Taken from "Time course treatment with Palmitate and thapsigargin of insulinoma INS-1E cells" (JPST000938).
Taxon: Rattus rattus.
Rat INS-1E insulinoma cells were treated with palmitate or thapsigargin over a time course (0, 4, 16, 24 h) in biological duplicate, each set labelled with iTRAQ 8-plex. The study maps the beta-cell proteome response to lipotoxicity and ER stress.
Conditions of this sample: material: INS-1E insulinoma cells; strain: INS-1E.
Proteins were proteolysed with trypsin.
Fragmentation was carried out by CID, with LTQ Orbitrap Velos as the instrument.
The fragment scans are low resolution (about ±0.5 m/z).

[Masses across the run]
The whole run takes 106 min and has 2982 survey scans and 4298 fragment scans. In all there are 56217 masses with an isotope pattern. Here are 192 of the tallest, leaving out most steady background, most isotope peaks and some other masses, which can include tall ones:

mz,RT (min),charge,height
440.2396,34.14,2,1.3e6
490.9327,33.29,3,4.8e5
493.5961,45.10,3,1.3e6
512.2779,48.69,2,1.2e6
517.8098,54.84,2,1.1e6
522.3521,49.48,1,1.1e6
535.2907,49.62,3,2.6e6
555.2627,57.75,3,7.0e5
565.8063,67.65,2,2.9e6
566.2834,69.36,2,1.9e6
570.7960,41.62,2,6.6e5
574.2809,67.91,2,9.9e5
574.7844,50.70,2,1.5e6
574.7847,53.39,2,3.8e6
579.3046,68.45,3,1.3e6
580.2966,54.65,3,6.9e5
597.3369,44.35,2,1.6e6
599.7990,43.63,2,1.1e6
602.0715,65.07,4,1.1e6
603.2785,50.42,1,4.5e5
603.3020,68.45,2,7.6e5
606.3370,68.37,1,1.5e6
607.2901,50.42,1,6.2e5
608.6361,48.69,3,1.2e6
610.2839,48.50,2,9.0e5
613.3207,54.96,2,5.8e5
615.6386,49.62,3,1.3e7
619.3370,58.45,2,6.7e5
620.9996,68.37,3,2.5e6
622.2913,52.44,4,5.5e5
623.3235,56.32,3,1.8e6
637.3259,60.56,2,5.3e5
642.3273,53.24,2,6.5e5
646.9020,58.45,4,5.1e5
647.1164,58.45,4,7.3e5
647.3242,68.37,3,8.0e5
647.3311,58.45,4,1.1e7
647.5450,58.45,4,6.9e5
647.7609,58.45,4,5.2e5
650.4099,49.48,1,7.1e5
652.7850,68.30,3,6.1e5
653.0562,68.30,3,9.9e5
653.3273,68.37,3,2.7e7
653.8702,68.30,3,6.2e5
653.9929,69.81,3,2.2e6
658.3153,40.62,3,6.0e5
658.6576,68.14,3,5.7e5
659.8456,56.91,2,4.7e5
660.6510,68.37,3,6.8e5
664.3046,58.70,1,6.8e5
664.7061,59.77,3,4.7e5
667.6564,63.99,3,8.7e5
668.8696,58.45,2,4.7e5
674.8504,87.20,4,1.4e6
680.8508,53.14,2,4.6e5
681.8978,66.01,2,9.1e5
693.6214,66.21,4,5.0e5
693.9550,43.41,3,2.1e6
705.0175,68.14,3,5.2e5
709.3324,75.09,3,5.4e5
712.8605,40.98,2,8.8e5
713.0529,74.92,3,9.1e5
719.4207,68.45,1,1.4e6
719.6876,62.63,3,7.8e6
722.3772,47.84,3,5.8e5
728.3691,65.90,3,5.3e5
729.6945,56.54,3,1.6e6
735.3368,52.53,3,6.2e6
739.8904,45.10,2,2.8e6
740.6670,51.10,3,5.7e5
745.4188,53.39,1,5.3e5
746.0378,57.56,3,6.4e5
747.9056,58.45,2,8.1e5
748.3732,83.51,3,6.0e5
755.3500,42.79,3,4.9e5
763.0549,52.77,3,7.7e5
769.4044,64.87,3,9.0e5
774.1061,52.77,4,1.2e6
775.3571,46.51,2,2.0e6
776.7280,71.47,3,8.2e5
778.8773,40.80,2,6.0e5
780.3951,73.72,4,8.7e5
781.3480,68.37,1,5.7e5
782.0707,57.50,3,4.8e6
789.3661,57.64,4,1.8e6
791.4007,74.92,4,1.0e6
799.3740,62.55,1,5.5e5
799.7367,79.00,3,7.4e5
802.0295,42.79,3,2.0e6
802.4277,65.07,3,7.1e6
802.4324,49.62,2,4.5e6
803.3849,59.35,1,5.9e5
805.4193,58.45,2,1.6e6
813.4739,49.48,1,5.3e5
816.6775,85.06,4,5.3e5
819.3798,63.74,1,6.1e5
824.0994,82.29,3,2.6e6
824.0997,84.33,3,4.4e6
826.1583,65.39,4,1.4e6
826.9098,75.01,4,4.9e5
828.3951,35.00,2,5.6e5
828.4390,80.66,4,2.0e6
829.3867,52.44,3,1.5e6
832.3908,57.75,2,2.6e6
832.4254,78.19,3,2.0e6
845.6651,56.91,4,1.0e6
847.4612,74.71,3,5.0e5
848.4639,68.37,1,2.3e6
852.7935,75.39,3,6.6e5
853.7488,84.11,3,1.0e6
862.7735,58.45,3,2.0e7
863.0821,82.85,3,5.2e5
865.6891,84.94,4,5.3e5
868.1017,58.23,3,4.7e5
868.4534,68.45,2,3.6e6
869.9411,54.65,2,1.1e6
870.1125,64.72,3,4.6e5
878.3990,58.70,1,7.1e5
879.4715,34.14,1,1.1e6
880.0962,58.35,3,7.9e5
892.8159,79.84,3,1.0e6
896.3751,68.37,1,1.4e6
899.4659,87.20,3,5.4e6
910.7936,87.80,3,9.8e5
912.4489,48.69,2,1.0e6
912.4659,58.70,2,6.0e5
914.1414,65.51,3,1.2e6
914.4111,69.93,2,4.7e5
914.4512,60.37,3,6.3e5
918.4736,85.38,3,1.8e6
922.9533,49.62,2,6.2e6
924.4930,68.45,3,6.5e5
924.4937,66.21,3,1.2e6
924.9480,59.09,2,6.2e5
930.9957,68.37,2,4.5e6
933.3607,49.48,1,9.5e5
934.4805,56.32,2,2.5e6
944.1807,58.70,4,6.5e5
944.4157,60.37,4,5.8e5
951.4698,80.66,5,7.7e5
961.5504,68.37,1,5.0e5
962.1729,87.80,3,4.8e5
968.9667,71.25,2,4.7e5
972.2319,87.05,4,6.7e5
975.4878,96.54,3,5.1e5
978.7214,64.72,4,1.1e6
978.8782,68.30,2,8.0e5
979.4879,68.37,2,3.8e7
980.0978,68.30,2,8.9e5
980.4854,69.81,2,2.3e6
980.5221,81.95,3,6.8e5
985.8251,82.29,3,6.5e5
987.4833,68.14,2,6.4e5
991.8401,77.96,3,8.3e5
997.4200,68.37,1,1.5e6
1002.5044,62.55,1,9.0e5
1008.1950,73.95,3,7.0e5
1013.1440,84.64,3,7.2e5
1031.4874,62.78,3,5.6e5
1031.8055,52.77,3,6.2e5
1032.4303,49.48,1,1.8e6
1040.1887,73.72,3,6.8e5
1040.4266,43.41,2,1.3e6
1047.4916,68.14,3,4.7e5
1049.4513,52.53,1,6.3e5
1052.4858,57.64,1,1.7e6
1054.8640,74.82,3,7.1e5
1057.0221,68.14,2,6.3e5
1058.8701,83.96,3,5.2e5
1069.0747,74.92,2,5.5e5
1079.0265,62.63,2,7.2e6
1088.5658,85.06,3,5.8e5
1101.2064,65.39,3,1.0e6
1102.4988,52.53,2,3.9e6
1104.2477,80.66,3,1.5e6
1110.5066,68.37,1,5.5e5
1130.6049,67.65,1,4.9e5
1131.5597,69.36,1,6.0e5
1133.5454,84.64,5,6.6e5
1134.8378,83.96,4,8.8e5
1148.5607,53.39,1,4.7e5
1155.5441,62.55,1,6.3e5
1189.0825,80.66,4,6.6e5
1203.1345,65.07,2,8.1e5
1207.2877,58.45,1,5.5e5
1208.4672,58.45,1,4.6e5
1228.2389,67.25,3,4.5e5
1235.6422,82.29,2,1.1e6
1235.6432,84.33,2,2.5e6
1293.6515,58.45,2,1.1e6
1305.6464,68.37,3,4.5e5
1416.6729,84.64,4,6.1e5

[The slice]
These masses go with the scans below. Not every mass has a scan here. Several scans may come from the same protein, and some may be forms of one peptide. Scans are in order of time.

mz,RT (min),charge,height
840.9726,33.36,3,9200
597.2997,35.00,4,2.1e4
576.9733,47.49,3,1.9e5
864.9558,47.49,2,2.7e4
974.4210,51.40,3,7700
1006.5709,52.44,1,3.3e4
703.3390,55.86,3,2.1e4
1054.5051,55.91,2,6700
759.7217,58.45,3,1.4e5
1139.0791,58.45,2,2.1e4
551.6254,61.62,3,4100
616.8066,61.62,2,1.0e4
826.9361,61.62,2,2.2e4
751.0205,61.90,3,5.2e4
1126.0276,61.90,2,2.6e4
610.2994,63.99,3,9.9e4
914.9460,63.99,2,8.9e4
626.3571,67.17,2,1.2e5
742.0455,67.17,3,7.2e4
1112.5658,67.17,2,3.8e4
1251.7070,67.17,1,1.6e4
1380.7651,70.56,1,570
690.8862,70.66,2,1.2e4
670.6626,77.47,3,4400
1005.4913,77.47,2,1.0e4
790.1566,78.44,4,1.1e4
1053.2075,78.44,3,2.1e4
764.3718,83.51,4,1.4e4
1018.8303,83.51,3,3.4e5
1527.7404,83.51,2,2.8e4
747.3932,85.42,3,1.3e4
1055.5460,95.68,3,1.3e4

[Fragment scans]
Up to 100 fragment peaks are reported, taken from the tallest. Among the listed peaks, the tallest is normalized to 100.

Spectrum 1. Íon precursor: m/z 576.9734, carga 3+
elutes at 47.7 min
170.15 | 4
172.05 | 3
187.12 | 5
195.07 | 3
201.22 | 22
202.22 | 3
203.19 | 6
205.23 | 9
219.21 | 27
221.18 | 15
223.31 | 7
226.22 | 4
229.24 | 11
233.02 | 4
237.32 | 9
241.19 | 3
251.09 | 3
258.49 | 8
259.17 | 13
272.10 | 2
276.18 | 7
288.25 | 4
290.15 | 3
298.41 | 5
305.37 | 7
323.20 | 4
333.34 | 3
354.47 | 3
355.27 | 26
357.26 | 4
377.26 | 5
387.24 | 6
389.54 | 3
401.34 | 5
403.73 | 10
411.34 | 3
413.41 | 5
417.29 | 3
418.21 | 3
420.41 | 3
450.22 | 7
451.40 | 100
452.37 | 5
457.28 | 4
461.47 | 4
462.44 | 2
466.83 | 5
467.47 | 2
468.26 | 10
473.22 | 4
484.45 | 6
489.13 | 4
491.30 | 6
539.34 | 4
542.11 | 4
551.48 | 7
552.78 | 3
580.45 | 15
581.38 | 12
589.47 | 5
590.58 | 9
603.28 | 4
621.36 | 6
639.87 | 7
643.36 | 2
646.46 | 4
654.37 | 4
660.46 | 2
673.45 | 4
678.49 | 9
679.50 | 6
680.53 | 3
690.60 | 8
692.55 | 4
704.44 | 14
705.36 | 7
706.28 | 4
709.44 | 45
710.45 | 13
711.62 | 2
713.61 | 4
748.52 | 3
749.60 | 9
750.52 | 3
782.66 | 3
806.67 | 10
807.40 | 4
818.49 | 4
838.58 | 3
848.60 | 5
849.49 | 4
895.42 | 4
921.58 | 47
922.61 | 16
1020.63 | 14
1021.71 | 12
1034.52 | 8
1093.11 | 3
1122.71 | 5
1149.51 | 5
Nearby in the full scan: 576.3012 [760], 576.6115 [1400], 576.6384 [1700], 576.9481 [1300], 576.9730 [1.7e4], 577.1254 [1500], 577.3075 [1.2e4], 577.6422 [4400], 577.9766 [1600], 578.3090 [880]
Annotated peaks: 451.40 (y1); 921.58 (b6); 709.44 (y3); 355.27 (y3++); 922.61 (b6 M+1); 580.45 (y2); 1020.63 (b7); 710.45 (y3 M+1); 1021.71 (b7 M+1); 403.73 (b5++); 749.60 (b4); 420.41 (b1); 750.52 (b4 M+1)
Likeliest peptide: [+304.2054]-DTDLGDVEEK[+304.2054] - 99%
Protein: Sec1 family domain containing 2 (Scfd2, Q5U2R9, Rattus norvegicus)

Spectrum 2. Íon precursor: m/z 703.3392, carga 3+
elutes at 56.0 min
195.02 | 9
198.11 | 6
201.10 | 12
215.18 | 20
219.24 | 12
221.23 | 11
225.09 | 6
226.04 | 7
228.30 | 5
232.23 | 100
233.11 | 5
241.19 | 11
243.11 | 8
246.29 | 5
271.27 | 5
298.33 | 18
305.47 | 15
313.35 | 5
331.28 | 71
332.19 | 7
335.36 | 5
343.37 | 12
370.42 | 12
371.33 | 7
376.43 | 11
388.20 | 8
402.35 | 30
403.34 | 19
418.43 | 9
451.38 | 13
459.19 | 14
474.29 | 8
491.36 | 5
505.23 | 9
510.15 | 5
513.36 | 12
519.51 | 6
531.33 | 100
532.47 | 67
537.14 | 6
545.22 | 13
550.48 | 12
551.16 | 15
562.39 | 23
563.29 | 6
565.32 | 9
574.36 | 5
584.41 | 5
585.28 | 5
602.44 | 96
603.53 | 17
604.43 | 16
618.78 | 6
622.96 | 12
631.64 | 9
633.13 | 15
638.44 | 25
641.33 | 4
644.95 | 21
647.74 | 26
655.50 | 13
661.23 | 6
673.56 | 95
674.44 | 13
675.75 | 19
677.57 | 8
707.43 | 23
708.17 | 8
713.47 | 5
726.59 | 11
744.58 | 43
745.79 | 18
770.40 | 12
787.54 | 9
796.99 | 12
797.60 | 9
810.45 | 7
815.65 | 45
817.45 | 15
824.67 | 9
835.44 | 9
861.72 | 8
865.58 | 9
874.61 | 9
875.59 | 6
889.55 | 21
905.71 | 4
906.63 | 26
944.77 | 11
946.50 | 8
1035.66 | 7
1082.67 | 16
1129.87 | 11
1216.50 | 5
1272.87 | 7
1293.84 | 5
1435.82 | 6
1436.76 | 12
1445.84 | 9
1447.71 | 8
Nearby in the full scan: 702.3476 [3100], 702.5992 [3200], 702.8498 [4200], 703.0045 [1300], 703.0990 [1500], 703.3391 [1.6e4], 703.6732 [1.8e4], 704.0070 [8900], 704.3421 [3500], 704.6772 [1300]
Annotated peaks: 232.23 (y2); 531.33 (y5); 602.44 (y6); 673.56 (y7); 331.28 (y3); 815.65 (y9); 744.58 (y8); 402.35 (y4); 647.74 (b10++); 906.63 (b7); 638.44 (b10-H2O++); 562.39 (b3); 215.18 (y2-NH3); 603.53 (y6 M+1); 817.45 (b6-H2O); 655.50 (y7-H2O); 674.44 (y7 M+1); 513.36 (y5-H2O); 1445.84 (y15); 835.44 (b6); 1035.66 (b8); 563.29 (b3 M+1); 1435.82 (b12); 313.35 (y3-H2O); 584.41 (y6-H2O); 491.36 (b2)
Likeliest peptide: [+304.2054]-GEATGDAEEEAAAAEAVGR - 99%
Protein: Reticulophagy regulator 2 (Retreg2, Q3MHU5, Rattus norvegicus)

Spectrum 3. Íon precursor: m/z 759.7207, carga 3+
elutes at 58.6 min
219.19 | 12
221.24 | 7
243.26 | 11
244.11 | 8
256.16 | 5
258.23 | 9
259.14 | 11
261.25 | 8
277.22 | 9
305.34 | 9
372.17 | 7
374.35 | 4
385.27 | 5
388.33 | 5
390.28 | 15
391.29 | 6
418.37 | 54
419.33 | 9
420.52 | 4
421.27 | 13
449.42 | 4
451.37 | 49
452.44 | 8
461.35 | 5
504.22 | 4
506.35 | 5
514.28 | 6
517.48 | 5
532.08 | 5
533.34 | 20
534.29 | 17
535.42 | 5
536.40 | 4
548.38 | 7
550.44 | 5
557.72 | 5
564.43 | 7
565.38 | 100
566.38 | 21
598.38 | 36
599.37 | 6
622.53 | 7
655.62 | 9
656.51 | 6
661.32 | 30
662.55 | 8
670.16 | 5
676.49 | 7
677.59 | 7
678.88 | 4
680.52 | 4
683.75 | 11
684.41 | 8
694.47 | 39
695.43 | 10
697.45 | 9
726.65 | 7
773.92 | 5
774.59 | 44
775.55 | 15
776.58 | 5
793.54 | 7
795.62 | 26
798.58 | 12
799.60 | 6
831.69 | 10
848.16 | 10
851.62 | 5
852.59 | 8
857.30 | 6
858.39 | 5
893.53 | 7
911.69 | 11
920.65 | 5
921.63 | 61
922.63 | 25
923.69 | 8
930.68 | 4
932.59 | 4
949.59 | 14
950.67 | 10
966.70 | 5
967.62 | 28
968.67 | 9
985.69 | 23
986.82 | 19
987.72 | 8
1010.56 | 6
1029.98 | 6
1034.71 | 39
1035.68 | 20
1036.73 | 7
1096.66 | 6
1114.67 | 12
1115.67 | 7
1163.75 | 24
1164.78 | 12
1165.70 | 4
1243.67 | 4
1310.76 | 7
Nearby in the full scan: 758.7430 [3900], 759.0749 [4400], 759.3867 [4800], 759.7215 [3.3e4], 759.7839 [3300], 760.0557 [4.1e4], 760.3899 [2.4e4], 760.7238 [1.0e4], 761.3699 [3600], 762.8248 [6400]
Annotated peaks: 565.38 (y2); 921.63 (b5); 418.37 (b1); 451.37 (y1); 774.59 (b4); 1034.71 (b6); 694.47 (y3); 967.62 (y6); 795.62 (y4); 922.63 (b5 M+1); 1163.75 (b7); 566.38 (y2 M+1); 1035.68 (b6 M+1); 533.34 (b2); 775.55 (b4 M+1); 949.59 (y6-H2O); 1164.78 (b7 M+1); 1114.67 (y7); 695.43 (y3 M+1); 950.67 (y6-H2O M+1); 848.16 (b12-H2O++); 419.33 (b1 M+1); 968.67 (y6 M+1); 852.59 (y5); 452.44 (y1 M+1); 1115.67 (y7 M+1); 676.49 (y3-H2O); 622.53 (y8++); 548.38 (y2-NH3); 1310.76 (b8); 1096.66 (y7-H2O); 678.88 (y9++); 930.68 (y13++); 1243.67 (y8)
Likeliest peptide: [+304.2054]-IDQLM[+15.9949]IEM[+15.9949]DGTENK[+304.2054] - 99%
Protein: Alpha-enolase (Eno1, P04764, Rattus norvegicus)

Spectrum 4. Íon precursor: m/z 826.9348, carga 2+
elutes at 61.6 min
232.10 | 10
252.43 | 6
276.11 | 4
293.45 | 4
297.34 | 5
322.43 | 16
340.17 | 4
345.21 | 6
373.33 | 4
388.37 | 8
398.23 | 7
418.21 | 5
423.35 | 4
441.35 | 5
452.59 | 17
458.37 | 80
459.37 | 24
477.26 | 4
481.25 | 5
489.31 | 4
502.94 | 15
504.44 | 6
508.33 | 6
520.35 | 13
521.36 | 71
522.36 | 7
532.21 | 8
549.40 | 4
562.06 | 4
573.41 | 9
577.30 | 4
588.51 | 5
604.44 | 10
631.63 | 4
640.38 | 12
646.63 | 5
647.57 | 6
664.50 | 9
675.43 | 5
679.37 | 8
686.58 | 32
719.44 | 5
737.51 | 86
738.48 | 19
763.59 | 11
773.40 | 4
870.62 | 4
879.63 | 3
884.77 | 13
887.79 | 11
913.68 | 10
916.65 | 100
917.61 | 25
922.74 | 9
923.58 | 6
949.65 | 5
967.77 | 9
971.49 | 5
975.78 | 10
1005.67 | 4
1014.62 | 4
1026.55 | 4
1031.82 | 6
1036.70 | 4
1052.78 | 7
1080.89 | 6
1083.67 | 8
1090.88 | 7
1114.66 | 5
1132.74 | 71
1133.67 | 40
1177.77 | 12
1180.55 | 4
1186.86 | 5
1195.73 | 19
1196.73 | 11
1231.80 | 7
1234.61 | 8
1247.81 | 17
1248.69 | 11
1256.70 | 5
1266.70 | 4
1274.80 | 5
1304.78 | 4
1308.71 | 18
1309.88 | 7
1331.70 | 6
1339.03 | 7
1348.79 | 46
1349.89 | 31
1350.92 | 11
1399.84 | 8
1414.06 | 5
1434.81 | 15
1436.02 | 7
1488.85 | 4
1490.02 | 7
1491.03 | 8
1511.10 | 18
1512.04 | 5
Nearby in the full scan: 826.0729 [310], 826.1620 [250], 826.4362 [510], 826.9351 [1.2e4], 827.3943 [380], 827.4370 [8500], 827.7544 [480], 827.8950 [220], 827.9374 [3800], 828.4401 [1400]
Annotated peaks: 916.65 (y8); 737.51 (b4); 458.37 (y4); 521.36 (b2); 1132.74 (y10); 1133.67 (y10 M+1); 686.58 (y6); 917.61 (y8 M+1); 459.37 (y4 M+1); 738.48 (b4 M+1); 1195.73 (b8); 1308.71 (b9); 1247.81 (y11); 1177.77 (b8-H2O); 1248.69 (y11 M+1); 1196.73 (b8 M+1); 604.44 (b3-H2O); 573.41 (y5); 522.36 (b2 M+1); 1309.88 (b9 M+1); 345.21 (y3); 1114.66 (y10-H2O); 441.35 (y4-NH3); 719.44 (b4-H2O); 949.65 (b6-H2O); 1014.62 (y9-NH3)
Likeliest peptide: [+304.2054]-TDTDTELDLIGR - 99%
Protein: C-1-tetrahydrofolate synthase, cytoplasmic (Mthfd1, P27653, Rattus norvegicus)

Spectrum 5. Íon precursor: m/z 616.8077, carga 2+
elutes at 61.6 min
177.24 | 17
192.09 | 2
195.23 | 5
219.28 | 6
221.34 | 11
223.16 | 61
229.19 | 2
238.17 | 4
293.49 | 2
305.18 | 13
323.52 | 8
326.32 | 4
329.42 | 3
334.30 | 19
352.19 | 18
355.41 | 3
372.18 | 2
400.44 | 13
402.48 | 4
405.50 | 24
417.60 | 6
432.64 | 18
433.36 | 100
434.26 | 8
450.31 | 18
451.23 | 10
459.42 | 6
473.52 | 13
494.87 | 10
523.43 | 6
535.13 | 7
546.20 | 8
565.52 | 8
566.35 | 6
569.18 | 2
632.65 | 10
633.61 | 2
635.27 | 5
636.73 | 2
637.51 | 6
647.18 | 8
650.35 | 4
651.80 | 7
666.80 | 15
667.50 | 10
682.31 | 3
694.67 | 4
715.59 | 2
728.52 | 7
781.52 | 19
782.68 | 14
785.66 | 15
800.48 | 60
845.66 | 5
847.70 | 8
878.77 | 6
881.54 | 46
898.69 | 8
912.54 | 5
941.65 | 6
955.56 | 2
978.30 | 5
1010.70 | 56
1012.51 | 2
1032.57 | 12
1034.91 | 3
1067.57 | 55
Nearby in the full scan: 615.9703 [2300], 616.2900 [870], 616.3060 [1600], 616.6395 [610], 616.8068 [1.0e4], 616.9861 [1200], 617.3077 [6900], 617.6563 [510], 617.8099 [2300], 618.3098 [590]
Annotated peaks: 433.36 (b1); 223.16 (y2); 800.48 (y7); 1010.70 (b6); 1067.57 (b7); 881.54 (b5); 334.30 (y3-H2O); 352.19 (y3); 667.50 (b3); 434.26 (b1 M+1); 650.35 (b3-NH3)
Likeliest peptide: [+304.2054]-QYADVEGF - 99%
Protein: Heterogeneous nuclear ribonucleoprotein K (Hnrnpk, Q5D059, Rattus norvegicus)

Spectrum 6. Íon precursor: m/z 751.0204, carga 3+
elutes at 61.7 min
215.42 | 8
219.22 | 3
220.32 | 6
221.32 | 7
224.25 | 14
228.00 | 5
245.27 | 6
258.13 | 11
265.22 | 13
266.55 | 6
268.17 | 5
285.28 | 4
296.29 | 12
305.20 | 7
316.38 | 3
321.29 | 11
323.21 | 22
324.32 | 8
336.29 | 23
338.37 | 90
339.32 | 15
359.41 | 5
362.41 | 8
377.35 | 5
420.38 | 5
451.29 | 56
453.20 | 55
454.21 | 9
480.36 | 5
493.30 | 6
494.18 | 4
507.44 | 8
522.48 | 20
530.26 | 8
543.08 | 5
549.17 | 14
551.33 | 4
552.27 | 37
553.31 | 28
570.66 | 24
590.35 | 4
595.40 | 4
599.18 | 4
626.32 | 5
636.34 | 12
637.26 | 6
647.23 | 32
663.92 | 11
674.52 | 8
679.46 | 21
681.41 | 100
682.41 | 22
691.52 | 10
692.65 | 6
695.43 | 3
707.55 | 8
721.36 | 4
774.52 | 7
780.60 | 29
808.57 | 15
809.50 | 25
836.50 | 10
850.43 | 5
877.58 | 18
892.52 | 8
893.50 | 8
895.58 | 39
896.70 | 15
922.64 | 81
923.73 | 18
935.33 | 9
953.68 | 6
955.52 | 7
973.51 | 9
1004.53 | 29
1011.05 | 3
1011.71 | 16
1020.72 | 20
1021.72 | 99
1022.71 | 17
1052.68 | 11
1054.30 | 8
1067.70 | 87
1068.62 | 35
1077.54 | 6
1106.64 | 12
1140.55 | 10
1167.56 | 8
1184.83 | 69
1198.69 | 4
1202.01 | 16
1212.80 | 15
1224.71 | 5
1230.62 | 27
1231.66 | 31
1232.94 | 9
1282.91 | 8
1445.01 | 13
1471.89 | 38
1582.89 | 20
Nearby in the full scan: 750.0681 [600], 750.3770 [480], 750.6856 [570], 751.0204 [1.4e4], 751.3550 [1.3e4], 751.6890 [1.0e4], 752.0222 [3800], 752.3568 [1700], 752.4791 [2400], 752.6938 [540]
Annotated peaks: 681.41 (y5); 1021.72 (b6); 338.37 (y2); 1067.70 (y9); 922.64 (b5); 1184.83 (b7); 453.20 (y3); 895.58 (y7); 1471.89 (b10); 552.27 (y4); 1068.62 (y9 M+1); 780.60 (y6); 1230.62 (y10); 682.41 (y5 M+1); 923.73 (b5 M+1); 877.58 (y7-H2O); 1022.71 (b6 M+1); 896.70 (y7 M+1); 808.57 (b4); 321.29 (y2-NH3); 454.21 (y3 M+1); 1224.71 (b8-NH3); 695.43 (b3)
Likeliest peptide: [+304.2054]-NM[+15.9949]ELNVYGDDVEVDYR - 99%
Protein: GPI-anchor transamidase (Pigk, A6HWM4, Rattus norvegicus)

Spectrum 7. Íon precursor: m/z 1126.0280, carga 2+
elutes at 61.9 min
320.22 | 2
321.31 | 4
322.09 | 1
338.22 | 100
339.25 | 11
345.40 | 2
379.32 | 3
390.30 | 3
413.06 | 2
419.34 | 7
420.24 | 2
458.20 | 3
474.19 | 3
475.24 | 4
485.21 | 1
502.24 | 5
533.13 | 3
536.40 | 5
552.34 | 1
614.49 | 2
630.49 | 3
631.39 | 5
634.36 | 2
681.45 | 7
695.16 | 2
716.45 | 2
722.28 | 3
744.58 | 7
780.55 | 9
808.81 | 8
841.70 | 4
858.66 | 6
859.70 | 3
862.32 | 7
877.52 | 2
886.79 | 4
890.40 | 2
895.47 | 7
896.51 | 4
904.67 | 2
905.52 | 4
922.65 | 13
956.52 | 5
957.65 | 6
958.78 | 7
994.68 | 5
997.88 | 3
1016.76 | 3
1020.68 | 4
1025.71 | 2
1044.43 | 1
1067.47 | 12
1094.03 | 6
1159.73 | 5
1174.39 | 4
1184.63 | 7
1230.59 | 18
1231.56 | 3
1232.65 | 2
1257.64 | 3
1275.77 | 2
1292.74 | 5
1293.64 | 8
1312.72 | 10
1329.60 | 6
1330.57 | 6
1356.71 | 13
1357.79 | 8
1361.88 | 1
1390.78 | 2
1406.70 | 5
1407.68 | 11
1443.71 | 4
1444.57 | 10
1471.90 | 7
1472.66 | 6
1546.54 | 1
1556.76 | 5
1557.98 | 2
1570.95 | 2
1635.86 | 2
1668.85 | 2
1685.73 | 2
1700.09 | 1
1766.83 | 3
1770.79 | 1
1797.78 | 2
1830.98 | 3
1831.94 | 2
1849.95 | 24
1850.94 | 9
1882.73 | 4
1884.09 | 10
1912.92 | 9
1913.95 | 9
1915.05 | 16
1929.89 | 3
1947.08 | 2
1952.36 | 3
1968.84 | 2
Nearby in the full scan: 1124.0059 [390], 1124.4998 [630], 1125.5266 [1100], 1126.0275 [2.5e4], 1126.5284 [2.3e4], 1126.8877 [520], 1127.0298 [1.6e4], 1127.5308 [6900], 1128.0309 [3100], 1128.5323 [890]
The same neutral mass as scan 6, in a different charge state and at about the same time. Shared peaks include scan 6's b7, y2, y4, y5, y6, y7, y9 and y10.
Annotated peaks: 338.22 (y2); 1230.59 (y10); 1356.71 (b9); 922.65 (b5); 1067.47 (y9); 1312.72 (y11-NH3); 780.55 (y6); 1913.95 (b14); 1357.79 (b9 M+1); 895.47 (y7); 1184.63 (b7); 681.45 (y5); 419.34 (b1); 1329.60 (y11); 1330.57 (y11 M+1); 1556.76 (y13); 321.31 (y2-NH3); 896.51 (y7 M+1); 905.52 (b5-NH3); 1231.56 (y10 M+1); 320.22 (y2-H2O); 1668.85 (y14-NH3); 877.52 (y7-H2O); 420.24 (b1 M+1); 552.34 (y4)
Likeliest peptide: [+304.2054]-NM[+15.9949]ELNVYGDDVEVDYR - 99%
Protein: GPI-anchor transamidase (Pigk, A6HWM4, Rattus norvegicus)

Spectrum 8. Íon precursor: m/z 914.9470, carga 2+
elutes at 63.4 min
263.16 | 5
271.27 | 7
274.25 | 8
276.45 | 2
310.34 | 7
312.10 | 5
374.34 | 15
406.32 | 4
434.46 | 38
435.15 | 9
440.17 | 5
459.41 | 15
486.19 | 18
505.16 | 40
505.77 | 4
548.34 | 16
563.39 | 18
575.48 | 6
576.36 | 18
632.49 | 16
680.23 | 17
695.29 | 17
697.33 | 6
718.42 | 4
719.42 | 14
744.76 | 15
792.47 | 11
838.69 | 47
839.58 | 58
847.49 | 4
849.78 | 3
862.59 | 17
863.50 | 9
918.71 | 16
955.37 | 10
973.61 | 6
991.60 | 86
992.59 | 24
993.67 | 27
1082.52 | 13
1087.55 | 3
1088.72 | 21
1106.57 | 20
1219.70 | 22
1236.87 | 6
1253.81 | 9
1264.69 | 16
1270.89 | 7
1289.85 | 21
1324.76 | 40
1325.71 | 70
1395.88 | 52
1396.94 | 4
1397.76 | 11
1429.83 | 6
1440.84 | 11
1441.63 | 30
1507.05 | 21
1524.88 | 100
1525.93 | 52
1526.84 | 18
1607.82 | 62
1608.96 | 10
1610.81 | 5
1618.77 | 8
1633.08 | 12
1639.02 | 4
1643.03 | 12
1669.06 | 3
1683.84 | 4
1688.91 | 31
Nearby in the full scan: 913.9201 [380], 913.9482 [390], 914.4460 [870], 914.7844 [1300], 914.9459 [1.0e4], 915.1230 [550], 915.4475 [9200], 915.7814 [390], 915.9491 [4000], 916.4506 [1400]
Annotated peaks: 991.60 (y8); 1325.71 (b9); 1395.88 (y12); 838.69 (b5); 505.16 (b2); 1324.76 (y11); 434.46 (b1); 992.59 (y8 M+1); 1088.72 (y9-H2O); 1106.57 (y9); 576.36 (b3); 862.59 (y7); 632.49 (y5); 548.34 (a3); 1440.84 (b10); 863.50 (y7 M+1); 1253.81 (y10); 1236.87 (y10-NH3); 973.61 (y8-H2O); 406.32 (a1); 1396.94 (y12 M+1); 276.45 (y2)
Likeliest peptide: [+304.2054]-EAAFDETEQDLTR - 99%
Protein: RNA helicase (Rig1, A0A8I6GKW7, Rattus norvegicus)

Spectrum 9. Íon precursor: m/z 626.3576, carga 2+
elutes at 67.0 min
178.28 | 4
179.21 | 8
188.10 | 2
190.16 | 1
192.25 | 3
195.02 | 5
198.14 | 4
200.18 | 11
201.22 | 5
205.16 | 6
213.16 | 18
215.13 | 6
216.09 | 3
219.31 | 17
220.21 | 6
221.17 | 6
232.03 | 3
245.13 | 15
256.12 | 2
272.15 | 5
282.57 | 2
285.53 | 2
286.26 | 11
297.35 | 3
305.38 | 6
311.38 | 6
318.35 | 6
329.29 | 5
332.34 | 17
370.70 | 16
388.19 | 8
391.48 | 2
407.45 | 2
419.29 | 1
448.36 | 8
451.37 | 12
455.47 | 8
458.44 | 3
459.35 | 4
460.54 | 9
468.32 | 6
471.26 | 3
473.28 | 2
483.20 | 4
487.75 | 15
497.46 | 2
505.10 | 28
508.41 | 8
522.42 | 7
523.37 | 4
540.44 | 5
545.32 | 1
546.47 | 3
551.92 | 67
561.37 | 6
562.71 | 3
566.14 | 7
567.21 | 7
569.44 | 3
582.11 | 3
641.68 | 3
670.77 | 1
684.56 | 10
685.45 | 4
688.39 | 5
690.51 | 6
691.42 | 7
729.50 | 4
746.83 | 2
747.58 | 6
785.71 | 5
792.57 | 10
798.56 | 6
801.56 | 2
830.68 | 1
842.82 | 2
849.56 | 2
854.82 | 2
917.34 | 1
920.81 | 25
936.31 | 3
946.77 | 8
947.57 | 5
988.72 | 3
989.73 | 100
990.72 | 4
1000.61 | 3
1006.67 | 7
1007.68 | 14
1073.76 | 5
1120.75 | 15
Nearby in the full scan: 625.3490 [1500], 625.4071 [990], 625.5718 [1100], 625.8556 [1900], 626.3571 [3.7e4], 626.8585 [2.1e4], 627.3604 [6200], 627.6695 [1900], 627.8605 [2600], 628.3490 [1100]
Annotated peaks: 989.73 (b8-H2O); 920.81 (b7); 332.34 (y3); 245.13 (y2); 1120.75 (b9); 1007.68 (b8); 792.57 (b5); 460.54 (y5); 691.42 (b4); 747.58 (y8); 561.37 (y6); 729.50 (y8-H2O); 990.72 (b8-H2O M+1); 849.56 (b6)
Likeliest peptide: [+304.2054]-SLDATGASIL - 98%
Protein: Glutathione hydrolase 7 (Ggt7, Q99MZ4, Rattus norvegicus)

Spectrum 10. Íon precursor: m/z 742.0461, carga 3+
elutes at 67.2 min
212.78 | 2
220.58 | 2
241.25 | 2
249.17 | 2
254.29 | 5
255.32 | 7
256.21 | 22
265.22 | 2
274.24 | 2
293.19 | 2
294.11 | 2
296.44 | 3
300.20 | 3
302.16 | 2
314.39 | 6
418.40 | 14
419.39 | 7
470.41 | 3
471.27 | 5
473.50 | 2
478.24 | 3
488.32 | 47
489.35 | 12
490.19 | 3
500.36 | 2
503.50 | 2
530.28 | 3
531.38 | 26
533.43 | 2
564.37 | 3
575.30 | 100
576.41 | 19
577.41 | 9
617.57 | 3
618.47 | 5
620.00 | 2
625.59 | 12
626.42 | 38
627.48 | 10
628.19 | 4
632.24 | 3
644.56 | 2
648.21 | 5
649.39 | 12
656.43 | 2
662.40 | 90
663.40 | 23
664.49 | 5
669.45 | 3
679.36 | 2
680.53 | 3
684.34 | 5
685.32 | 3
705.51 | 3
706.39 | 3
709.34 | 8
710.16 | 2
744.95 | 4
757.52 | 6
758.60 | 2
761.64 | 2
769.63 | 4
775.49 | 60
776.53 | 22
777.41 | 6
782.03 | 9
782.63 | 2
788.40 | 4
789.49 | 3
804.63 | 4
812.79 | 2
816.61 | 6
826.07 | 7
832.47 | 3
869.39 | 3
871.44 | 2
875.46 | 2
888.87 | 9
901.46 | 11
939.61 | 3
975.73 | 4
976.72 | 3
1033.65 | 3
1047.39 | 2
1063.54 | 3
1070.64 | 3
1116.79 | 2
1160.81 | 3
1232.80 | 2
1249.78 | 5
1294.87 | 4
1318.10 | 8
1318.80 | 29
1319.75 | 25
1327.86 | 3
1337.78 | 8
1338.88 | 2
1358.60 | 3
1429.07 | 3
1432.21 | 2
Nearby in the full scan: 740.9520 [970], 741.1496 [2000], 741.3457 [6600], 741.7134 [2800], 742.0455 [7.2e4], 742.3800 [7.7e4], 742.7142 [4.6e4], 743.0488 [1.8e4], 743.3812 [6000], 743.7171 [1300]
Annotated peaks: 575.30 (y5); 662.40 (y6); 775.49 (y7); 488.32 (y4); 1318.80 (b10-H2O); 531.38 (b2); 1319.75 (b10-H2O M+1); 663.40 (y6 M+1); 776.53 (y7 M+1); 576.41 (y5 M+1); 418.40 (b1); 625.59 (b9++); 489.35 (y4 M+1); 782.03 (b12++); 471.27 (y4-NH3); 618.47 (b3); 1249.78 (b9); 975.73 (y9); 976.72 (y9 M+1); 1063.54 (b7); 705.51 (b4); 503.50 (a2)
Likeliest peptide: [+304.2054]-LLSSNEDDASILSSPTDR - 99%
Protein: Mediator of RNA polymerase II transcription subunit 24 (Med24, Q4V8B3, Rattus norvegicus)

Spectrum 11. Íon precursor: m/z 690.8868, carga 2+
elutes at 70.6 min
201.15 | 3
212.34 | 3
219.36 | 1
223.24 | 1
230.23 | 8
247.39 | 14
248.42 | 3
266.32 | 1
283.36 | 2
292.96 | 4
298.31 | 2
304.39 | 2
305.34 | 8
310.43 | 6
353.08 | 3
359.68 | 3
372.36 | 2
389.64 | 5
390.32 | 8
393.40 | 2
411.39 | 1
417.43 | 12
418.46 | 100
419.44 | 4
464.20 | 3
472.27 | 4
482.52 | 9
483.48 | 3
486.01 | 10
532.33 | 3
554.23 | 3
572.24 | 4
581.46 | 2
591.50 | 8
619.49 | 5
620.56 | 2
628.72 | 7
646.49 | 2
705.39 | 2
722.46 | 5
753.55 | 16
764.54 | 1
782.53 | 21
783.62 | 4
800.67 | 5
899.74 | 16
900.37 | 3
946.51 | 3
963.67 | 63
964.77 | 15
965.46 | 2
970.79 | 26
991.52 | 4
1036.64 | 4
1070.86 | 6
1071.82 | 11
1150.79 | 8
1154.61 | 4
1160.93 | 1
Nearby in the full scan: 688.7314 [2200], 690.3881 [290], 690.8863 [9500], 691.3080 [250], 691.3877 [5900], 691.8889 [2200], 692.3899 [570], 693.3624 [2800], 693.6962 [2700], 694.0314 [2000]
Annotated peaks: 418.46 (b1); 963.67 (y9); 970.79 (b7); 782.53 (b5-H2O); 899.74 (b6); 753.55 (y7); 964.77 (y9 M+1); 1071.82 (b8); 482.52 (y4); 628.72 (b3); 310.43 (y2); 800.67 (b5); 419.44 (b1 M+1); 783.62 (b5-H2O M+1); 483.48 (y4 M+1); 393.40 (y3-H2O); 411.39 (y3)
Likeliest peptide: [+304.2054]-LPIGDVATQY - 99%
Protein: T-complex protein 1 subunit eta (Cct7, A0A8I6AR12, Rattus norvegicus)

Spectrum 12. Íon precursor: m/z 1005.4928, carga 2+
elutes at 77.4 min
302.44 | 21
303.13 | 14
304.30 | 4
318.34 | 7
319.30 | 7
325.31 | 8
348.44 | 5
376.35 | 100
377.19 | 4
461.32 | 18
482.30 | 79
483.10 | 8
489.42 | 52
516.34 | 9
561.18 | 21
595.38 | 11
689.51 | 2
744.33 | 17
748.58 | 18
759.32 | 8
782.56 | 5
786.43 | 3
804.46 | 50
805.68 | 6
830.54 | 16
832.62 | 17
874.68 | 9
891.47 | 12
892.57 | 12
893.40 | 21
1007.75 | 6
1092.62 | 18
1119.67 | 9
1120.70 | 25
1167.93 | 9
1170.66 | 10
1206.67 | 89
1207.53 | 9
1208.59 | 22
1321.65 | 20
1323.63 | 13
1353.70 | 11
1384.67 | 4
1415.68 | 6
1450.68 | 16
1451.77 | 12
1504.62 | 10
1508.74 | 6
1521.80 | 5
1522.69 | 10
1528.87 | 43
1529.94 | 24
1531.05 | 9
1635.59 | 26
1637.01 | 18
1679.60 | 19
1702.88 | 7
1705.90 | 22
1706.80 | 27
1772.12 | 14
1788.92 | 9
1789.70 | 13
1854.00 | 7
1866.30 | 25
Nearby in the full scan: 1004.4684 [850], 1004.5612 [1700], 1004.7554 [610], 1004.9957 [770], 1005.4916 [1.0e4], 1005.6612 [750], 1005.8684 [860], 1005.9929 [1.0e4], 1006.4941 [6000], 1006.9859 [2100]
Annotated peaks: 376.35 (b1); 1206.67 (y10); 482.30 (y4); 489.42 (b2); 804.46 (b5); 1528.87 (b11); 1529.94 (b11 M+1); 1321.65 (y11); 461.32 (a2); 744.33 (y6); 1450.68 (y12); 891.47 (y7 or b6); 1451.77 (y12 M+1); 1504.62 (y13-NH3); 1207.53 (y10 M+1); 1119.67 (b8 or y9); 319.30 (y3); 1521.80 (y13); 348.44 (a1); 377.19 (b1 M+1); 786.43 (b5-H2O); 689.51 (b4)
Likeliest peptide: [+304.2054]-ALAEDSDIFFDYSGR - 99%
Protein: Cytoplasmic dynein 1 intermediate chain 1 (Dync1i1, Q63100, Rattus norvegicus)

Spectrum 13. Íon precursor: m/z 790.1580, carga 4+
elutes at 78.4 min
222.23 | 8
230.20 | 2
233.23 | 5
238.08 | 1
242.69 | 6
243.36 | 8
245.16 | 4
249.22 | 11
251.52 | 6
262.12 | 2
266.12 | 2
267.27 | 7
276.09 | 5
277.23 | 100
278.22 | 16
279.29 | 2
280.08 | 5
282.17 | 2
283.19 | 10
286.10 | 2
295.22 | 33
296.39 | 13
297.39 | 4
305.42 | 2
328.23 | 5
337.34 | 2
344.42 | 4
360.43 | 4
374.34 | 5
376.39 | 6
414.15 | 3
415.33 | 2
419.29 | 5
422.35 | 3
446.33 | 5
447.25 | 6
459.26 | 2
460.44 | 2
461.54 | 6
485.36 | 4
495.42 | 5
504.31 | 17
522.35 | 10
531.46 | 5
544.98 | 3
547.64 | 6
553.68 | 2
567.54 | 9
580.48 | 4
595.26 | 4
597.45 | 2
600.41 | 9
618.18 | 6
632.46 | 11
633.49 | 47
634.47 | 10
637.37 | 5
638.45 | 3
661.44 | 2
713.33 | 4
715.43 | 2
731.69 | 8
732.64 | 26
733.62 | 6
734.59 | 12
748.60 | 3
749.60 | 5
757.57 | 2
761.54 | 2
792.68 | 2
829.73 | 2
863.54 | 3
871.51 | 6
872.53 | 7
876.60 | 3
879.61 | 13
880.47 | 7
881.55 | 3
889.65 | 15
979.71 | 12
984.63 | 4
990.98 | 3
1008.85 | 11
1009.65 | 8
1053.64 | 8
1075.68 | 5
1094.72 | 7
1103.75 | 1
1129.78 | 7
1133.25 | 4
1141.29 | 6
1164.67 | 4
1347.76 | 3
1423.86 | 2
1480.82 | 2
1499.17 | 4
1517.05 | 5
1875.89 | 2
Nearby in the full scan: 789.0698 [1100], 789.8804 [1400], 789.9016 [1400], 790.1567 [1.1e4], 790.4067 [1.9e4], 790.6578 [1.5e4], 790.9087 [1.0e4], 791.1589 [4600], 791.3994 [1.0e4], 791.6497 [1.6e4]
Annotated peaks: 277.23 (y2-H2O); 633.49 (b4); 295.22 (y2); 732.64 (b5); 504.31 (b3); 879.61 (b6); 1008.85 (b7); 634.47 (b4 M+1); 1009.65 (b7 M+1); 376.39 (b1); 733.62 (b5 M+1); 1075.68 (y16++); 1517.05 (b12)
Likeliest peptide: [+304.2054]-AAGEVM[+15.9949]EPANLLAEEK[+304.2054]DEDLLFE - 90%
Protein: V-type proton ATPase subunit D (Atp6v1d, A0A8I6A161, Rattus norvegicus)

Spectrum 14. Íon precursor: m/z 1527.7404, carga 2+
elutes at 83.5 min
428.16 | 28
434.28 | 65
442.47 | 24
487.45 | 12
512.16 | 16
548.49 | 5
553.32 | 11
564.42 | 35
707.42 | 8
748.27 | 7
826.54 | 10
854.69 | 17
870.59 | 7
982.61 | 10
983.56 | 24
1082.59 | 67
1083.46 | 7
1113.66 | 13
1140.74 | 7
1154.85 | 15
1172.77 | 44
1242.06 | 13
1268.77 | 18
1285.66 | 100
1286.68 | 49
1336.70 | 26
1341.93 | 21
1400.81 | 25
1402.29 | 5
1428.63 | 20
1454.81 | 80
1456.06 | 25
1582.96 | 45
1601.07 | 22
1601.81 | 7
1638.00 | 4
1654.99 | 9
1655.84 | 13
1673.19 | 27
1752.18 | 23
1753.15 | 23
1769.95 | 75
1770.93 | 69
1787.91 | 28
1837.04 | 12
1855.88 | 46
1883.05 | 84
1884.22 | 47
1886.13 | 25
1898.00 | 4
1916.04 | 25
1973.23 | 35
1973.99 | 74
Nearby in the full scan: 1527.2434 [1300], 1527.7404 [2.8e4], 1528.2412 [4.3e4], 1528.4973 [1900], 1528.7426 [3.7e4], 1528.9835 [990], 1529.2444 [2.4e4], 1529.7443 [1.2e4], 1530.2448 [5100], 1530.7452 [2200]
Annotated peaks: 1285.66 (y11); 1883.05 (b14); 1454.81 (b10); 1769.95 (b13); 1770.93 (b13 M+1); 1082.59 (b6); 434.28 (b1); 1286.68 (y11 M+1); 1884.22 (b14 M+1); 1172.77 (y10); 1973.23 (y18); 1400.81 (y12); 1916.04 (y17); 983.56 (b5); 1601.07 (y14); 1268.77 (b8); 854.69 (b4); 487.45 (y4); 826.54 (a4); 1654.99 (b12); 707.42 (b3); 1083.46 (b6 M+1); 1638.00 (b12-NH3); 1898.00 (y17-H2O)
Likeliest peptide: [+304.2054]-ELC[+57.0215]FEVGEGESLDLPC[+57.0215]GLEEAIQR - 99%
Protein: Peptidyl-prolyl cis-trans isomerase FKBP4 (Fkbp4, Q9QVC8, Rattus norvegicus)

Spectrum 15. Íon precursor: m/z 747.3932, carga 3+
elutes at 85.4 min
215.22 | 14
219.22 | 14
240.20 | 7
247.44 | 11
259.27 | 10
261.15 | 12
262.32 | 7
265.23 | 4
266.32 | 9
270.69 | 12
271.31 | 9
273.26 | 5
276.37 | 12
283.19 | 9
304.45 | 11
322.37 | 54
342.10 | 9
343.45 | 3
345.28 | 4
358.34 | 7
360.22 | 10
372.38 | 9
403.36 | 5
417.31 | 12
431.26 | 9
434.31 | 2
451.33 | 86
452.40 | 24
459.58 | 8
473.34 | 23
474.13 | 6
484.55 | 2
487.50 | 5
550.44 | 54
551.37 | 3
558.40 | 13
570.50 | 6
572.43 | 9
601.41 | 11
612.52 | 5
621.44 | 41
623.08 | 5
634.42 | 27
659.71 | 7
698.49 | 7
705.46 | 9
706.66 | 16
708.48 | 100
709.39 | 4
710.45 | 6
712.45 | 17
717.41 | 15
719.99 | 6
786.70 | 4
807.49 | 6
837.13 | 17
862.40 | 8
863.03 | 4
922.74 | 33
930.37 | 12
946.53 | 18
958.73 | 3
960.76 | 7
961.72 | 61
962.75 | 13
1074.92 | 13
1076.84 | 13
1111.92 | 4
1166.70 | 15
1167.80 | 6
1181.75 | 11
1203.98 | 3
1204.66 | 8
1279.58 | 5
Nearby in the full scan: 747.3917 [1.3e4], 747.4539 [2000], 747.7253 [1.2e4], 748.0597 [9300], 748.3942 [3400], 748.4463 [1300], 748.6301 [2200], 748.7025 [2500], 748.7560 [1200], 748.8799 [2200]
Annotated peaks: 708.48 (y6); 451.33 (y3); 961.72 (b6); 550.44 (y4); 322.37 (y2); 621.44 (y5); 922.74 (y8); 634.42 (b3); 452.40 (y3 M+1); 837.13 (b13-H2O++); 717.41 (b10++); 1166.70 (y10); 962.75 (b6 M+1); 807.49 (y7); 1167.80 (y10 M+1); 487.50 (b2-H2O); 709.39 (y6 M+1); 551.37 (y4 M+1); 434.31 (y3-NH3)
Likeliest peptide: [+304.2054]-SLEVEVLEDDVSAVEFR - 99%
Protein: Nodal modulator 1 (Nomo1, D3ZSA9, Rattus norvegicus)

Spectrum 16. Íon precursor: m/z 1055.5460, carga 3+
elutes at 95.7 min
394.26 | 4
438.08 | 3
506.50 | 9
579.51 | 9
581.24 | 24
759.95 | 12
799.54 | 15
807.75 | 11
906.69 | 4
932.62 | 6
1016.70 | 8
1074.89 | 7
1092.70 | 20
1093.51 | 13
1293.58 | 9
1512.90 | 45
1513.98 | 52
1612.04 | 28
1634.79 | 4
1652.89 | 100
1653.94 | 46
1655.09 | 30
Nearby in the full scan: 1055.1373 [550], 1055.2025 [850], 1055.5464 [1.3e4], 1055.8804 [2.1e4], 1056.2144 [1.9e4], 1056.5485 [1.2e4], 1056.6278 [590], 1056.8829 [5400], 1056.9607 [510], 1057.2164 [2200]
Annotated peaks: 1652.89 (b12); 1513.98 (y13 M+1); 1653.94 (b12 M+1); 1512.90 (y13); 1612.04 (y14); 581.24 (y4); 1092.70 (y9 or b7); 807.75 (y6); 506.50 (b2); 1634.79 (b12-H2O); 906.69 (y7)
Likeliest peptide: [+304.2054]-SNDPQM[+15.9949]VAENFVPPLLDAVLIDYQR - 90%
Protein: Exportin-1 (Xpo1, Q80U96, Rattus norvegicus)

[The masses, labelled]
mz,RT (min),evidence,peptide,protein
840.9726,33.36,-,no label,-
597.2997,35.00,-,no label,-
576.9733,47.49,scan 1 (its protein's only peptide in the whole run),[+304.2054]-DTDLGDVEEK[+304.2054],Scfd2 (rests on one peptide)
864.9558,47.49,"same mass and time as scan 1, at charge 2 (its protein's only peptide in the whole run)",[+304.2054]-DTDLGDVEEK[+304.2054],Scfd2 (rests on one peptide)
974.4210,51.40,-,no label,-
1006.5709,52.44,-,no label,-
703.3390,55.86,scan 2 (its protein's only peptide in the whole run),[+304.2054]-GEATGDAEEEAAAAEAVGR,Retreg2 (rests on one peptide)
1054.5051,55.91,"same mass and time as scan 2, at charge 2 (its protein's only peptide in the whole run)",[+304.2054]-GEATGDAEEEAAAAEAVGR,Retreg2 (rests on one peptide)
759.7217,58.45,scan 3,[+304.2054]-IDQLM[+15.9949]IEM[+15.9949]DGTENK[+304.2054],Eno1
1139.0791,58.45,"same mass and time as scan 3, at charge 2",[+304.2054]-IDQLM[+15.9949]IEM[+15.9949]DGTENK[+304.2054],Eno1
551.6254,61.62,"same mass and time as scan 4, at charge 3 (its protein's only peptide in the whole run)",[+304.2054]-TDTDTELDLIGR,Mthfd1 (rests on one peptide)
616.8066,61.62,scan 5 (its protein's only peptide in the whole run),[+304.2054]-QYADVEGF,Hnrnpk (rests on one peptide)
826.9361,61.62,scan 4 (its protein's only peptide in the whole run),[+304.2054]-TDTDTELDLIGR,Mthfd1 (rests on one peptide)
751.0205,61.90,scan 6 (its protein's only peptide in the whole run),[+304.2054]-NM[+15.9949]ELNVYGDDVEVDYR,Pigk (rests on one peptide)
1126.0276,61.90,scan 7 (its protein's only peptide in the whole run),[+304.2054]-NM[+15.9949]ELNVYGDDVEVDYR,Pigk (rests on one peptide)
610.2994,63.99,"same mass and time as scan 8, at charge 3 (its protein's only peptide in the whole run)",[+304.2054]-EAAFDETEQDLTR,Rig1 (rests on one peptide)
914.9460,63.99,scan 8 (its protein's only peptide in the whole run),[+304.2054]-EAAFDETEQDLTR,Rig1 (rests on one peptide)
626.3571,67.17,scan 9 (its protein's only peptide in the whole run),[+304.2054]-SLDATGASIL,Ggt7 (rests on one peptide)
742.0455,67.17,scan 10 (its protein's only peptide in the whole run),[+304.2054]-LLSSNEDDASILSSPTDR,Med24 (rests on one peptide)
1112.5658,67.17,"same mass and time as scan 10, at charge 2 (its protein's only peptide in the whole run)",[+304.2054]-LLSSNEDDASILSSPTDR,Med24 (rests on one peptide)
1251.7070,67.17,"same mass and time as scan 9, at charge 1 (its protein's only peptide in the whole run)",[+304.2054]-SLDATGASIL,Ggt7 (rests on one peptide)
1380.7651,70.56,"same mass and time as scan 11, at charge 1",[+304.2054]-LPIGDVATQY,Cct7
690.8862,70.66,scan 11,[+304.2054]-LPIGDVATQY,Cct7
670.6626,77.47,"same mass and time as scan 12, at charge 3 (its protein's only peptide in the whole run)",[+304.2054]-ALAEDSDIFFDYSGR,Dync1i1 (rests on one peptide)
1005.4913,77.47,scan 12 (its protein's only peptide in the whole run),[+304.2054]-ALAEDSDIFFDYSGR,Dync1i1 (rests on one peptide)
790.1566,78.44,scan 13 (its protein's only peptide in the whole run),[+304.2054]-AAGEVM[+15.9949]EPANLLAEEK[+304.2054]DEDLLFE,Atp6v1d (rests on one peptide)
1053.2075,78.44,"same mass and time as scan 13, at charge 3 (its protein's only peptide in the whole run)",[+304.2054]-AAGEVM[+15.9949]EPANLLAEEK[+304.2054]DEDLLFE,Atp6v1d (rests on one peptide)
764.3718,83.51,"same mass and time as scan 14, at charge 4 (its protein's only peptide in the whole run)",[+304.2054]-ELC[+57.0215]FEVGEGESLDLPC[+57.0215]GLEEAIQR,Fkbp4 (rests on one peptide)
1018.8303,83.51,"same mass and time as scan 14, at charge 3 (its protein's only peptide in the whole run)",[+304.2054]-ELC[+57.0215]FEVGEGESLDLPC[+57.0215]GLEEAIQR,Fkbp4 (rests on one peptide)
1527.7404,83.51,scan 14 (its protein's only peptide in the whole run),[+304.2054]-ELC[+57.0215]FEVGEGESLDLPC[+57.0215]GLEEAIQR,Fkbp4 (rests on one peptide)
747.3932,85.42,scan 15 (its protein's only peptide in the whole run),[+304.2054]-SLEVEVLEDDVSAVEFR,Nomo1 (rests on one peptide)
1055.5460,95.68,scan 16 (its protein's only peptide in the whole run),[+304.2054]-SNDPQM[+15.9949]VAENFVPPLLDAVLIDYQR,Xpo1 (rests on one peptide)